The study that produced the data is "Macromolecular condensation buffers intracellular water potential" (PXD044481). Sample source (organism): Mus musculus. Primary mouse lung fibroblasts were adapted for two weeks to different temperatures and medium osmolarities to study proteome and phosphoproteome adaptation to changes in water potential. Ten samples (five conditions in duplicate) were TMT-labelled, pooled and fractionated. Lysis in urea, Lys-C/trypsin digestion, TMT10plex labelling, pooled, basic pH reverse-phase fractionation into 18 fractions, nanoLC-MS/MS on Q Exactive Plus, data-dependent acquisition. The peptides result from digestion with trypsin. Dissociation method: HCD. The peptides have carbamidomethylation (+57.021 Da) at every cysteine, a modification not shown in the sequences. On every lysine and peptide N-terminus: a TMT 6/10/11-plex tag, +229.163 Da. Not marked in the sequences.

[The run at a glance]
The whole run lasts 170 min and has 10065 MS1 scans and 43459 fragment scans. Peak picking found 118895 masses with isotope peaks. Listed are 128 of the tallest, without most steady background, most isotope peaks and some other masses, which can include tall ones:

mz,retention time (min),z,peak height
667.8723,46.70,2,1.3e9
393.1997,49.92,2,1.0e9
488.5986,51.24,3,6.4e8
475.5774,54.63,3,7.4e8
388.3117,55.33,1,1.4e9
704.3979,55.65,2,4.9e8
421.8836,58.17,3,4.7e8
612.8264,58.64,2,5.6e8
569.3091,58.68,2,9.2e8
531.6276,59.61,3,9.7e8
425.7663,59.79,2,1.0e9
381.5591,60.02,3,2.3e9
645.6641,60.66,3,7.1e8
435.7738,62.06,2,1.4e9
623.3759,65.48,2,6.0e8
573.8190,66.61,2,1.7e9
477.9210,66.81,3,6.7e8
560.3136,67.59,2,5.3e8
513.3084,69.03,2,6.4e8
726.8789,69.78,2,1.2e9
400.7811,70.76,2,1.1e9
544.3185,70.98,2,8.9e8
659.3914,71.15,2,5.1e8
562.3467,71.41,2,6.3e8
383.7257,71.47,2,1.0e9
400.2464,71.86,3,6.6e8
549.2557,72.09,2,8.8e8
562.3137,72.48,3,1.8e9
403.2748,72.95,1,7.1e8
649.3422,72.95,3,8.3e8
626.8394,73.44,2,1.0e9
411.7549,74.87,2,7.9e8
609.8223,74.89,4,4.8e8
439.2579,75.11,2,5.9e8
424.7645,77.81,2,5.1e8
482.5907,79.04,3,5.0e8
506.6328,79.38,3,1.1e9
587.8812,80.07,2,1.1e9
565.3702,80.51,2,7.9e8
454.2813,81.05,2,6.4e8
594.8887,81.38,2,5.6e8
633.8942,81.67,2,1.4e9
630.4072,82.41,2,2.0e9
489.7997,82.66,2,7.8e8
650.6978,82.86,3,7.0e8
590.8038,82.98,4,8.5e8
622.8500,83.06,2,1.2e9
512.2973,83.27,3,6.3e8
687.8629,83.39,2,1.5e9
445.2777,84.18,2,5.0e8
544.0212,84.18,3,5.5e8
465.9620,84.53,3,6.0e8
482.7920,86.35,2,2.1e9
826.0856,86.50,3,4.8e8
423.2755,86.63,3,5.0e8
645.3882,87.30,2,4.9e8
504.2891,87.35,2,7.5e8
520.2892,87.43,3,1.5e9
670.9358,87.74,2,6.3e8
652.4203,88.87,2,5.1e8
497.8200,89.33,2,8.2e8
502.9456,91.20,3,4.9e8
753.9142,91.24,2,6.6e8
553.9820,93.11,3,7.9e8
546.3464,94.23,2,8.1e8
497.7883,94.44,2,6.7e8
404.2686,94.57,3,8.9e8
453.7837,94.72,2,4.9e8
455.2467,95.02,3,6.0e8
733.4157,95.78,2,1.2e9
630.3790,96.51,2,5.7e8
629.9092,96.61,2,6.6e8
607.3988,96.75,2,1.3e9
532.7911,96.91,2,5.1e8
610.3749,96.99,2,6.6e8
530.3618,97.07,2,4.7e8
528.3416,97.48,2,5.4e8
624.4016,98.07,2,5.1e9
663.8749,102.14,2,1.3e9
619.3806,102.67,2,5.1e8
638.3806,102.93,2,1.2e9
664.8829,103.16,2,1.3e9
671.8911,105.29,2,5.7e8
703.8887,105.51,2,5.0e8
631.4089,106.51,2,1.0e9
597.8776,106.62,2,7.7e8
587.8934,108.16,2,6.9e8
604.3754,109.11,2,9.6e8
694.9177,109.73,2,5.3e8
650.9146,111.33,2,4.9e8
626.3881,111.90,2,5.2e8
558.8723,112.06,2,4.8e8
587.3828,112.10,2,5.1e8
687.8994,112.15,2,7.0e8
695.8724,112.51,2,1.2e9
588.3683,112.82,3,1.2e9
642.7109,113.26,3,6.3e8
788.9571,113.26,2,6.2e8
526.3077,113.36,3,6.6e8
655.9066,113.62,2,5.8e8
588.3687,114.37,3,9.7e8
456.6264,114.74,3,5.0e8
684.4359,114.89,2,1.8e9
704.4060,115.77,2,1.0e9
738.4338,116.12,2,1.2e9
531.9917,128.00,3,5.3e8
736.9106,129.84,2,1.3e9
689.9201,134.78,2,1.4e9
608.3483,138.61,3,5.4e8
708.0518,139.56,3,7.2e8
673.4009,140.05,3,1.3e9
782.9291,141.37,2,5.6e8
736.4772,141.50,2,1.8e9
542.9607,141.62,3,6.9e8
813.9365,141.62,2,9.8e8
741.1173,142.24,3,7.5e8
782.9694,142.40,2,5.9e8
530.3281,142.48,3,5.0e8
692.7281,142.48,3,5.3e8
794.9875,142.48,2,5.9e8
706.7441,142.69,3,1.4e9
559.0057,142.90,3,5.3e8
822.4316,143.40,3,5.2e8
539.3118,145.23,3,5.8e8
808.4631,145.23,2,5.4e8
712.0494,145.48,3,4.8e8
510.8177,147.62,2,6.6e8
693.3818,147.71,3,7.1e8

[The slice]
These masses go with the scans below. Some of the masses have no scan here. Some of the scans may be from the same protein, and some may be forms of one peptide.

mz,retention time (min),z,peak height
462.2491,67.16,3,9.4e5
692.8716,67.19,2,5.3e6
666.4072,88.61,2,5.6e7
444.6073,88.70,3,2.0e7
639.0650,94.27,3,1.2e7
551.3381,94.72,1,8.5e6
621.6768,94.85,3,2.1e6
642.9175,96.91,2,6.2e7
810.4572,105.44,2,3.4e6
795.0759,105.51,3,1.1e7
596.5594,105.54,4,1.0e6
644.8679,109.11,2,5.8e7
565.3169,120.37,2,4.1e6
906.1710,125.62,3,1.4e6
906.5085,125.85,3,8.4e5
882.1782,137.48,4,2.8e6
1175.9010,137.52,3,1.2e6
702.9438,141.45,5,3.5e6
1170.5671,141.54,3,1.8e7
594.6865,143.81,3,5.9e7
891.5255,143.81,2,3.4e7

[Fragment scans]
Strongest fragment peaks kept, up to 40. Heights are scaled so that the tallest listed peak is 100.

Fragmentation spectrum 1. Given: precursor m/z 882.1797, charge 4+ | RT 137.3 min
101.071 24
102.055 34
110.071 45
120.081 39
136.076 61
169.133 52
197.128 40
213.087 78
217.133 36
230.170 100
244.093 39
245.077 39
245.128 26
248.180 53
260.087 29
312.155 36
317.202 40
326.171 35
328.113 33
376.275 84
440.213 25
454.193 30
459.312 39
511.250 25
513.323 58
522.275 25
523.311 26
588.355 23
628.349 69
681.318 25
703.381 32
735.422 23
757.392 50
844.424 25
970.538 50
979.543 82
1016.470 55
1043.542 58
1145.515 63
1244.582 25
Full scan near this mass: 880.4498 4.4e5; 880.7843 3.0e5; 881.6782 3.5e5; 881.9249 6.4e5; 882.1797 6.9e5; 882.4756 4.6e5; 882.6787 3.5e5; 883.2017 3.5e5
Leading candidate: SPVDESGDEVQDPDVPVENATAPFFEM[Oxidation]K selected as M+2
Estimated probability: 85%
Close rivals: nothing close
Peak assignments: 376.275 (y1), 523.311 (y2), 1043.542 (y6), 522.275 (y6++), 317.202 (b1), 513.323 (b3), 628.349 (b4), 757.392 (b5), 844.424 (b6), 1016.470 (b8), 1145.515 (b9), 1244.582 (b10), 459.312 (y2-CH4SO), 588.355 (y3-CH4SO), 735.422 (y4-CH4SO), 979.543 (y6-CH4SO), 260.087 (internal-SGD), 312.155 (internal-PVD), 326.171 (internal-PVE), 328.113 (internal-DPD), 440.213 (internal-VQDP), 511.250 (internal-PVENA), 101.071 (immonium Q), 102.055 (immonium E), 120.081 (immonium F), 230.170 (intact tag)

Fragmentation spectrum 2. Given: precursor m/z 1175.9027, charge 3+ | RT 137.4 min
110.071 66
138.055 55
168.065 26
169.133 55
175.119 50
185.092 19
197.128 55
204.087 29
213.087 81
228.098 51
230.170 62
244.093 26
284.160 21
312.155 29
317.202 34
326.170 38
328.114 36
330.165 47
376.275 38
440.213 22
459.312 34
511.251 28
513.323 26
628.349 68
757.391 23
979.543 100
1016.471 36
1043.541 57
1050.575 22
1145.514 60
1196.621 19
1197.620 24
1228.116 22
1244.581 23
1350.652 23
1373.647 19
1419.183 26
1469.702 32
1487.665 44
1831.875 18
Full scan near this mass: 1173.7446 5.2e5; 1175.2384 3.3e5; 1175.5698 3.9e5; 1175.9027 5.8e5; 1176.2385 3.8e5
Leading candidate: SPVDESGDEVQDPDVPVENATAPFFEM[Oxidation]K selected as M+2
Estimated probability: 75%
Close rivals: SPVDESGDEVQDPDVPVENATAP[Oxidation]FFEMK selected as M+2 (prob. 10%)
Peak assignments, assuming the first: 376.275 (y1), 1043.541 (y6), 317.202 (b1), 513.323 (b3), 628.349 (b4), 757.391 (b5), 1016.471 (b8), 1145.514 (b9), 1244.581 (b10), 1487.665 (b12), 459.312 (y2-CH4SO), 979.543 (y6-CH4SO), 1050.575 (y7-CH4SO), 1197.620 (y8-H2O), 312.155 (internal-PVD), 326.170 (internal-PVE), 328.114 (internal-DPD), 440.213 (internal-VQDP), 511.251 (internal-PVENA), 230.170 (intact tag)

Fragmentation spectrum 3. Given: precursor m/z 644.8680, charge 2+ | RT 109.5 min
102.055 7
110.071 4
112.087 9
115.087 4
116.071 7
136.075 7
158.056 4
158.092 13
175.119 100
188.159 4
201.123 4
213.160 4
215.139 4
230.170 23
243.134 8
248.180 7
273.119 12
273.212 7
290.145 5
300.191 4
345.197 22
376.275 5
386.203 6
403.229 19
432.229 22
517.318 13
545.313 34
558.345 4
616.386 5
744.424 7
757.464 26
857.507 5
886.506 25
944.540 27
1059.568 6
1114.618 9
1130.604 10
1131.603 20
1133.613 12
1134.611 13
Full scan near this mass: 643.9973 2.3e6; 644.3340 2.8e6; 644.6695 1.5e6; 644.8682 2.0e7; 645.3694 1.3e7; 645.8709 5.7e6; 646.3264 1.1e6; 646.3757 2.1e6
Leading candidate: DSIVLELDR
Estimated probability: 99%
Close rivals: nothing close
Peak assignments: 175.119 (y1), 290.145 (y2), 403.229 (y3), 744.424 (y6), 857.507 (y7), 944.540 (y8), 345.197 (b1), 432.229 (b2), 545.313 (b3), 757.464 (b5), 886.506 (b6), 1114.618 (b8), 158.092 (y1-NH3), 273.119 (y2-NH3), 386.203 (y3-NH3), 517.318 (a3), 201.123 (internal-SI), 213.160 (internal-IV), 215.139 (internal-LE-CO), 243.134 (internal-LE), 300.191 (internal-SIV), 102.055 (immonium E), 112.087 (immonium R-NH3), 230.170 (intact tag)

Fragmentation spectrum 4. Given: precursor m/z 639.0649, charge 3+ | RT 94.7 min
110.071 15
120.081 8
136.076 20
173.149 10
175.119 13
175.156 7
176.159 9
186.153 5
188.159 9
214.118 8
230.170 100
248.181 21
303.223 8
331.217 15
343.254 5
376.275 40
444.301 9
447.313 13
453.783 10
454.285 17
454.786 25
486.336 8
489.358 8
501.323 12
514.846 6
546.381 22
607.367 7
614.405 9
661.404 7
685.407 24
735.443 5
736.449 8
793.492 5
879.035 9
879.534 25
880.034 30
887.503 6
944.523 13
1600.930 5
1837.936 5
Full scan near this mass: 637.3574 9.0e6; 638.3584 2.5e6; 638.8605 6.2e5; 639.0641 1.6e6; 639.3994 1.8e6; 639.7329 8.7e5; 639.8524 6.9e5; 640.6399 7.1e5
Leading candidate: TLGIKGPEDVAK
Estimated probability: 99%
Close rivals: nothing close
Peak assignments: 376.275 (y1), 447.313 (y2), 546.381 (y3), 661.404 (y4), 887.503 (y6), 944.523 (y7), 736.449 (y10++), 331.217 (b1), 444.301 (b2), 501.323 (b3), 614.405 (b4), 486.336 (b5++), 514.846 (b6++), 685.407 (b9++), 303.223 (a1), 230.170 (intact tag)

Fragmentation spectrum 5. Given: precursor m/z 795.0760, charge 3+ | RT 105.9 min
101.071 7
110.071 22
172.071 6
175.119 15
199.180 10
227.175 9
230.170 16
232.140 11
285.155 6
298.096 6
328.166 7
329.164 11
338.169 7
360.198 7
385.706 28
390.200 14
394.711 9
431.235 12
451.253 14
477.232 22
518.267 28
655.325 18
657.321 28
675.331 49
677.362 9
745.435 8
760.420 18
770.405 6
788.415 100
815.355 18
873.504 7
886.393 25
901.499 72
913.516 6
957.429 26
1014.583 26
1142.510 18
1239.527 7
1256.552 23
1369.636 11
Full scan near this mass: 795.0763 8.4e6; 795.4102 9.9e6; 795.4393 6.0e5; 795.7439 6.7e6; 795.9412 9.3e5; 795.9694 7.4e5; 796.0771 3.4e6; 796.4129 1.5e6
Leading candidate: CSPTLLLLNGQAACHSAQGR
Estimated probability: 99%
Close rivals: nothing close
Peak assignments: 175.119 (y1), 232.140 (y2), 360.198 (y3), 431.235 (y4), 518.267 (y5), 655.325 (y6), 328.166 (y6++), 815.355 (y7), 886.393 (y8), 957.429 (y9), 1142.510 (y11), 1256.552 (y12), 1369.636 (y13), 390.200 (b1), 477.232 (b2), 675.331 (b4), 788.415 (b5), 901.499 (b6), 1014.583 (b7), 1239.527 (y12-NH3), 657.321 (b4-H2O), 770.405 (b5-H2O), 760.420 (a5), 873.504 (a6), 172.071 (internal-NG), 199.180 (internal-LL-CO), 227.175 (internal-LL), 285.155 (internal-LNG), 298.096 (internal-CH), 101.071 (immonium Q), 110.071 (immonium H), 230.170 (intact tag)

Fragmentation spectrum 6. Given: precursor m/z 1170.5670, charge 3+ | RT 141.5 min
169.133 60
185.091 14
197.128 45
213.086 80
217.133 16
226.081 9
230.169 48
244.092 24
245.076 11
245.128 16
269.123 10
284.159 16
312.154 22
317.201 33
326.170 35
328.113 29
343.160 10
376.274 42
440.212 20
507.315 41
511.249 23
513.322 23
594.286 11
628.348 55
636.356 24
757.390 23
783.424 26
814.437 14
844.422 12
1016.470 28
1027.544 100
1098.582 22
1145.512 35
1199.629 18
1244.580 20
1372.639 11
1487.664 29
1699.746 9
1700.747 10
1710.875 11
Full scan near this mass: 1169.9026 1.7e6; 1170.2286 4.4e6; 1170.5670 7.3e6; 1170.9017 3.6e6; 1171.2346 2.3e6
Leading candidate: SPVDESGDEVQDPDVPVENATAPFFEMK selected as M+2
Estimated probability: 90%
Close rivals: SPVDESGDEVQDPDVPVEN[Deamidated]ATAPFFEMK selected as M+1 (prob. 5%)
Peak assignments, assuming the first: 376.274 (y1), 507.315 (y2), 636.356 (y3), 783.424 (y4), 1027.544 (y6), 1098.582 (y7), 1199.629 (y8), 317.201 (b1), 513.322 (b3), 628.348 (b4), 757.390 (b5), 844.422 (b6), 1016.470 (b8), 1145.512 (b9), 1244.580 (b10), 1372.639 (b11), 1487.664 (b12), 1699.746 (b14), 169.133 (internal-PV-CO), 185.091 (internal-DP-CO), 197.128 (internal-PV), 213.086 (internal-DP), 217.133 (internal-PF-CO), 244.092 (internal-QD), 245.076 (internal-DE), 245.128 (internal-PF), 312.154 (internal-PVD), 326.170 (internal-PVE), 328.113 (internal-DPD), 343.160 (internal-VQD), 440.212 (internal-VQDP), 511.249 (internal-PVENA), 230.169 (intact tag), 1700.747 (b14 isotope)

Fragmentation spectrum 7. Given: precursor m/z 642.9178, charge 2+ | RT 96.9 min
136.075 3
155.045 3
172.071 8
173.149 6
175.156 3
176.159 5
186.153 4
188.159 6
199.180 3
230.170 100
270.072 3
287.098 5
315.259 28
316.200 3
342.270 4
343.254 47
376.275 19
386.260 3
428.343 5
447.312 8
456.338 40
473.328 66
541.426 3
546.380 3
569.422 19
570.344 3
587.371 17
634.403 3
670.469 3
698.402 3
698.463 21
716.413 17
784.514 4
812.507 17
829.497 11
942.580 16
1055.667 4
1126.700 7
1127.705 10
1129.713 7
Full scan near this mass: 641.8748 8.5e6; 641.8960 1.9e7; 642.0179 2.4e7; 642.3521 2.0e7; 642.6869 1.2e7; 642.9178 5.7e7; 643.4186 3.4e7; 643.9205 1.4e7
Leading candidate: LLLENPK
Estimated probability: 80%
Close rivals: ILIENPK (prob. 15%)
Peak assignments, assuming the first: 376.275 (y1), 473.328 (y2), 587.371 (y3), 716.413 (y4), 829.497 (y5), 942.580 (y6), 343.254 (b1), 456.338 (b2), 569.422 (b3), 698.463 (b4), 812.507 (b5), 570.344 (y3-NH3), 698.402 (y4-H2O), 315.259 (a1), 428.343 (a2), 541.426 (a3), 670.469 (a4), 784.514 (a5), 634.403 (precursor-NH3++), 230.170 (intact tag)

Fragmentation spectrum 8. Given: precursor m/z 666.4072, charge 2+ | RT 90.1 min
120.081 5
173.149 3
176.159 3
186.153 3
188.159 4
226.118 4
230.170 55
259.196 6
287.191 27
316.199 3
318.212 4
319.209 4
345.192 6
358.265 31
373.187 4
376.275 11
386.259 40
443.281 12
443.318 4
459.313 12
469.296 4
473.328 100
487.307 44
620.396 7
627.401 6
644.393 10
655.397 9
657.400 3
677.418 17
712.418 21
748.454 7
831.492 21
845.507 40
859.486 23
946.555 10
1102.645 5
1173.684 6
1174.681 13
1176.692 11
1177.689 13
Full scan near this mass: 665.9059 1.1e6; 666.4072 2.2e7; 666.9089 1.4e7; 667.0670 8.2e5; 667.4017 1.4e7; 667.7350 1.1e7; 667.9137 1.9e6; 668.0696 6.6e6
Leading candidate: GVTPAGFPK
Estimated probability: 99%
Close rivals: nothing close
Peak assignments: 376.275 (y1), 473.328 (y2), 620.396 (y3), 677.418 (y4), 748.454 (y5), 845.507 (y6), 946.555 (y7), 287.191 (b1), 386.259 (b2), 487.307 (b3), 655.397 (b5), 712.418 (b6), 859.486 (b7), 469.296 (b3-H2O), 259.196 (a1), 358.265 (a2), 459.313 (a3), 627.401 (a5), 831.492 (a7), 657.400 (precursor-H2O++), 226.118 (internal-PAG), 373.187 (internal-PAGF), 120.081 (immonium F), 230.170 (intact tag)

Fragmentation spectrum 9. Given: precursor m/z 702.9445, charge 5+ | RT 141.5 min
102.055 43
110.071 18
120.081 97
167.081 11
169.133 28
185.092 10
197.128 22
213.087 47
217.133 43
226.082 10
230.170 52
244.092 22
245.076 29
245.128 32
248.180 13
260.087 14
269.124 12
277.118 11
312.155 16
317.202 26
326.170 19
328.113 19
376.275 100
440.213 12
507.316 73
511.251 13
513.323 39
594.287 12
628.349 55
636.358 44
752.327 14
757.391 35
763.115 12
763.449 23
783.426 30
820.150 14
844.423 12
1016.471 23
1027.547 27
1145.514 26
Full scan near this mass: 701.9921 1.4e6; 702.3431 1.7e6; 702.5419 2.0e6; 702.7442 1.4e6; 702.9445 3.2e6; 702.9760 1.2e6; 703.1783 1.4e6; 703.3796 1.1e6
Leading candidate: SPVDESGDEVQDPDVPVENATAPFFEMK selected as M+3
Estimated probability: 85%
Close rivals: nothing close
Peak assignments: 376.275 (y1), 507.316 (y2), 636.358 (y3), 783.426 (y4), 1027.547 (y6), 317.202 (b1), 513.323 (b3), 628.349 (b4), 757.391 (b5), 844.423 (b6), 1016.471 (b8), 1145.514 (b9), 169.133 (internal-PV-CO), 185.092 (internal-DP-CO), 197.128 (internal-PV), 213.087 (internal-DP), 217.133 (internal-PF-CO), 244.092 (internal-QD), 245.076 (internal-DE), 245.128 (internal-PF), 260.087 (internal-SGD), 277.118 (internal-FE), 312.155 (internal-PVD), 326.170 (internal-PVE), 328.113 (internal-DPD), 440.213 (internal-VQDP), 511.251 (internal-PVENA), 102.055 (immonium E), 120.081 (immonium F), 230.170 (intact tag)

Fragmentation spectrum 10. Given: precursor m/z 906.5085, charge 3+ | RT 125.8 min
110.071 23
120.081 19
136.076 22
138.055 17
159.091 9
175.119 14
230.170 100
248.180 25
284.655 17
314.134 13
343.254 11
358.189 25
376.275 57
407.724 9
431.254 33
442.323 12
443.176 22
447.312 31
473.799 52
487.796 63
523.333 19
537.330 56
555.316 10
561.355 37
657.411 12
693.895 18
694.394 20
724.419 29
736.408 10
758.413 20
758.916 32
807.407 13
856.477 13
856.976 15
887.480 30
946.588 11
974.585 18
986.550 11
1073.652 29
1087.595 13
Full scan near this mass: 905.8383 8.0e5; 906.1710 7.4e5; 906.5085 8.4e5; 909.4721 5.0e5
Leading candidate: KCNLVPTDEITVYYNAK selected as M+2
Estimated probability: 99%
Close rivals: nothing close
Peak assignments: 376.275 (y1), 447.312 (y2), 561.355 (y3), 724.419 (y4), 887.480 (y5), 986.550 (y6), 1087.595 (y7), 431.254 (b3++), 974.585 (b4), 487.796 (b4++), 1073.652 (b5), 537.330 (b5++), 693.895 (b8++), 758.413 (b9++), 856.477 (b11-H2O++), 946.588 (a4), 314.134 (internal-PTD), 443.176 (internal-PTDE), 136.076 (immonium Y), 230.170 (intact tag), 694.394 (b8++ isotope), 758.916 (b9++ isotope), 856.976 (b11-H2O++ isotope)

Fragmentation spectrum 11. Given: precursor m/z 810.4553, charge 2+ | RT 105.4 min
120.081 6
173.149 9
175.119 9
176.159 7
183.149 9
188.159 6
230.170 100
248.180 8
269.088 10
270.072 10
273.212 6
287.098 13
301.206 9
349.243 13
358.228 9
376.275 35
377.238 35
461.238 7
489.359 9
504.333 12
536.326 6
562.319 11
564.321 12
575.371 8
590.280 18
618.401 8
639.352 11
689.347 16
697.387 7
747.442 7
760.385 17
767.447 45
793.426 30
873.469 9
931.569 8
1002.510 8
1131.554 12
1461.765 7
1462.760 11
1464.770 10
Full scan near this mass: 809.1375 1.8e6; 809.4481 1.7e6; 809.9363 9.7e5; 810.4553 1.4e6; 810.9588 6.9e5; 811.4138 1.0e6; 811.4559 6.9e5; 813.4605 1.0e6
Leading candidate: ACEVALEEIK
Estimated probability: 99%
Close rivals: nothing close
Peak assignments: 376.275 (y1), 489.359 (y2), 618.401 (y3), 747.442 (y4), 931.569 (y6), 301.206 (b1), 461.238 (b2), 590.280 (b3), 689.347 (b4), 760.385 (b5), 873.469 (b6), 1002.510 (b7), 1131.554 (b8), 273.212 (a1), 230.170 (intact tag)

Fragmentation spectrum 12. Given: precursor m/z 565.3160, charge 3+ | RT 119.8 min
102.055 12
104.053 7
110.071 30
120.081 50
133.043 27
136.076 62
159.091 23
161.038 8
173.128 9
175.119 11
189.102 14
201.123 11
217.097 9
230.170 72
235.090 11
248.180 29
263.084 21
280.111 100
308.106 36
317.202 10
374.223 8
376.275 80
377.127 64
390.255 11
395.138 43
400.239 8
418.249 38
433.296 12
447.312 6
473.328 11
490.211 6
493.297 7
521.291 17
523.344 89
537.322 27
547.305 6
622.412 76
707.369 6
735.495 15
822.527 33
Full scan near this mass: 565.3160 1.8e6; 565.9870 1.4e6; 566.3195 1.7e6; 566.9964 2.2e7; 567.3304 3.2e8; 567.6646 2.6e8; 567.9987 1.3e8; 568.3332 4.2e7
Leading candidate: not identified

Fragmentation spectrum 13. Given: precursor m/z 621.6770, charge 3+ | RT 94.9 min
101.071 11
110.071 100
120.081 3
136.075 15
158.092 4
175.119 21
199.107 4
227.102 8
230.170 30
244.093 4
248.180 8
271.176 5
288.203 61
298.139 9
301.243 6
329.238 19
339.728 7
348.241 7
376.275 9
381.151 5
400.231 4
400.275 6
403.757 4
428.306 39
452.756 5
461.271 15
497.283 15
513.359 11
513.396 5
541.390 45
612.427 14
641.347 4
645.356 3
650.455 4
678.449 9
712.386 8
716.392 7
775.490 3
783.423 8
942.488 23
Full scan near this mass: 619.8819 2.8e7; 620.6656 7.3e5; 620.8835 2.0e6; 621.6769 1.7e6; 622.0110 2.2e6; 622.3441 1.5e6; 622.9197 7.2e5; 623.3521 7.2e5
Leading candidate: VVIHQDPEALEDIR
Estimated probability: 99%
Close rivals: nothing close
Peak assignments: 175.119 (y1), 288.203 (y2), 645.356 (y5), 716.392 (y6), 942.488 (y8), 329.238 (b1), 428.306 (b2), 541.390 (b3), 678.449 (b4), 339.728 (b4++), 403.757 (b5++), 461.271 (b6++), 158.092 (y1-NH3), 271.176 (y2-NH3), 452.756 (b6-NH3++), 301.243 (a1), 513.396 (a3), 650.455 (a4), 199.107 (internal-PE-CO), 227.102 (internal-PE), 244.093 (internal-QD), 298.139 (internal-PEA), 381.151 (internal-HQD), 101.071 (immonium Q), 110.071 (immonium H), 230.170 (intact tag)

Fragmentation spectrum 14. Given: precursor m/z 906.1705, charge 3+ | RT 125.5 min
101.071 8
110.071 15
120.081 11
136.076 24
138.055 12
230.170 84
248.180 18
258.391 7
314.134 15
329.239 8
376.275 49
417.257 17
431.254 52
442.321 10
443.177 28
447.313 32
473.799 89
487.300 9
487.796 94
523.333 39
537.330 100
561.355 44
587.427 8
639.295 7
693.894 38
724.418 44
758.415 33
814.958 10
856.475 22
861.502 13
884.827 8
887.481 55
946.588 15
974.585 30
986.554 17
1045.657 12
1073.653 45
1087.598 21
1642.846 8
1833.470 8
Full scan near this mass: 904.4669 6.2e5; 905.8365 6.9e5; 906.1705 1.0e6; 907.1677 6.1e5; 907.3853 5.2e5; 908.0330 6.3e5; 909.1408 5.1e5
Leading candidate: KCNLVPTDEITVYYNAK selected as M+1
Estimated probability: 99%
Close rivals: nothing close
Peak assignments: 376.275 (y1), 447.313 (y2), 561.355 (y3), 724.418 (y4), 887.481 (y5), 986.554 (y6), 1087.598 (y7), 1642.846 (y12), 587.427 (b1), 861.502 (b3), 431.254 (b3++), 974.585 (b4), 487.796 (b4++), 1073.653 (b5), 537.330 (b5++), 693.894 (b8++), 758.415 (b9++), 814.958 (b10++), 856.475 (b11-H2O++), 946.588 (a4), 1045.657 (a5), 314.134 (internal-PTD), 443.177 (internal-PTDE), 136.076 (immonium Y), 230.170 (intact tag)

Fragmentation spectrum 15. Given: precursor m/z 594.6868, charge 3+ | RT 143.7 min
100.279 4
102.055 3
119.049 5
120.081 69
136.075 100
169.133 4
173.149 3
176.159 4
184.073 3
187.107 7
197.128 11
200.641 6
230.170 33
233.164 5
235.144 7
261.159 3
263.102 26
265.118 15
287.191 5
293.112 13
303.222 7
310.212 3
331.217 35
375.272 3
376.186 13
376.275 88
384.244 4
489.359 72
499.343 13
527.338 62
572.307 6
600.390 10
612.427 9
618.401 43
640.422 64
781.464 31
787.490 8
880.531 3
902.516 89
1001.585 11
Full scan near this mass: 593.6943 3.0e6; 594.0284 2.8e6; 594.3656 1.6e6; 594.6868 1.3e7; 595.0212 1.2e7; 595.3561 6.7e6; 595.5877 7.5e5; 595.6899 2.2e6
Leading candidate: TPVLFDVYEIK
Estimated probability: 99%
Close rivals: nothing close
Peak assignments: 376.275 (y1), 489.359 (y2), 618.401 (y3), 781.464 (y4), 880.531 (y5), 331.217 (b1), 527.338 (b3), 640.422 (b4), 787.490 (b5), 902.516 (b6), 1001.585 (b7), 600.390 (y3-H2O), 303.222 (a1), 499.343 (a3), 612.427 (a4), 169.133 (internal-PV-CO), 197.128 (internal-PV), 233.164 (internal-LF-CO), 261.159 (internal-LF), 263.102 (internal-FD), 265.118 (internal-YE-CO), 293.112 (internal-YE), 310.212 (internal-PVL), 376.186 (internal-LFD), 572.307 (internal-PVLFD), 102.055 (immonium E), 120.081 (immonium F), 136.075 (immonium Y), 230.170 (intact tag)

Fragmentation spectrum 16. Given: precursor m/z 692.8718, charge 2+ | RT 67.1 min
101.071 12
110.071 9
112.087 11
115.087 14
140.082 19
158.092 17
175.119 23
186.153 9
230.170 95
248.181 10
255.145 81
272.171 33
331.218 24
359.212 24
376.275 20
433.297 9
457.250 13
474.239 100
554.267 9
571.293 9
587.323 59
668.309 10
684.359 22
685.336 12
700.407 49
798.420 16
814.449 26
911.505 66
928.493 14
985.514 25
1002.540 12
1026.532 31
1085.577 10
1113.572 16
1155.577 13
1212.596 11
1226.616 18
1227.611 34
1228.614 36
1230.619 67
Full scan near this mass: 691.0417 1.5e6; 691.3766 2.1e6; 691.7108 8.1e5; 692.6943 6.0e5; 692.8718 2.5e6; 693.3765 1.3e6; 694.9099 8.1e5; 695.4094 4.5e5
Leading candidate: EDLLNNGQPR
Estimated probability: 99%
Close rivals: nothing close
Peak assignments: 175.119 (y1), 272.171 (y2), 457.250 (y4), 571.293 (y5), 685.336 (y6), 798.420 (y7), 911.505 (y8), 1026.532 (y9), 359.212 (b1), 474.239 (b2), 587.323 (b3), 700.407 (b4), 814.449 (b5), 928.493 (b6), 985.514 (b7), 1113.572 (b8), 158.092 (y1-NH3), 255.145 (y2-NH3), 554.267 (y5-NH3), 668.309 (y6-NH3), 331.218 (a1), 1085.577 (a8), 684.359 (precursor-NH3++), 101.071 (immonium Q), 112.087 (immonium R-NH3), 230.170 (intact tag)

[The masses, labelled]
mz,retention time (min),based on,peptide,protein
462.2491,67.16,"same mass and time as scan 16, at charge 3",EDLLNNGQPR,Palld
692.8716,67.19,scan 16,EDLLNNGQPR,Palld
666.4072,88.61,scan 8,GVTPAGFPK,Palld
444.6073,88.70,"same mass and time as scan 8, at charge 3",GVTPAGFPK,Palld
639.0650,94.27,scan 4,TLGIKGPEDVAK,Iars1
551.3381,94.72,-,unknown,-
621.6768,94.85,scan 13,VVIHQDPEALEDIR,Iars1
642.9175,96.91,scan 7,LLLENPK (I or L uncertain),Iars1 (or a close relative)
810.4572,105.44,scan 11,ACEVALEEIK,Arfgef1
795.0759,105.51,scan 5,CSPTLLLLNGQAACHSAQGR,Cope
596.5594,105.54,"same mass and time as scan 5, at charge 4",CSPTLLLLNGQAACHSAQGR,Cope
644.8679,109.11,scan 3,DSIVLELDR,Cope
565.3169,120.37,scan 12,unknown,-
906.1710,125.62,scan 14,KCNLVPTDEITVYYNAK selected as M+1,Iars1
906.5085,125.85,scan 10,KCNLVPTDEITVYYNAK selected as M+2,Iars1
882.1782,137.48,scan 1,SPVDESGDEVQDPDVPVENATAPFFEM[Oxidation]K selected as M+2,Palld
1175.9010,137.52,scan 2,SPVDESGDEVQDPDVPVENATAPFFEM[Oxidation]K selected as M+2 (site uncertain),Palld
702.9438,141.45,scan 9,SPVDESGDEVQDPDVPVENATAPFFEMK selected as M+3,Palld
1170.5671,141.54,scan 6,SPVDESGDEVQDPDVPVENATAPFFEMK selected as M+2,Palld
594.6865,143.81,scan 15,TPVLFDVYEIK,Anxa11
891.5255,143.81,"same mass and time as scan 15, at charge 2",TPVLFDVYEIK,Anxa11

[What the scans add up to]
- Scans 1, 2, 6, 8, 9 and 16: 3 peptides of Palladin (Palld, Q9ET54). These scans cover residues 883-891, 924-933 and 1004-1031 of its 1408 residues.
- Scans 3 and 5: 2 peptides of Coatomer subunit epsilon (Cope, O89079). These scans cover residues 98-106 and 212-231 of its 308 residues.
- Scans 4, 7, 10, 13 and 14: 4 peptides of Isoleucine--tRNA ligase, cytoplasmic (Iars1, Q8BU30). These scans cover residues 99-110, 851-864, 1000-1016 and 1098-1104 of its 1262 residues. 1 of the peptides could also come from a close relative.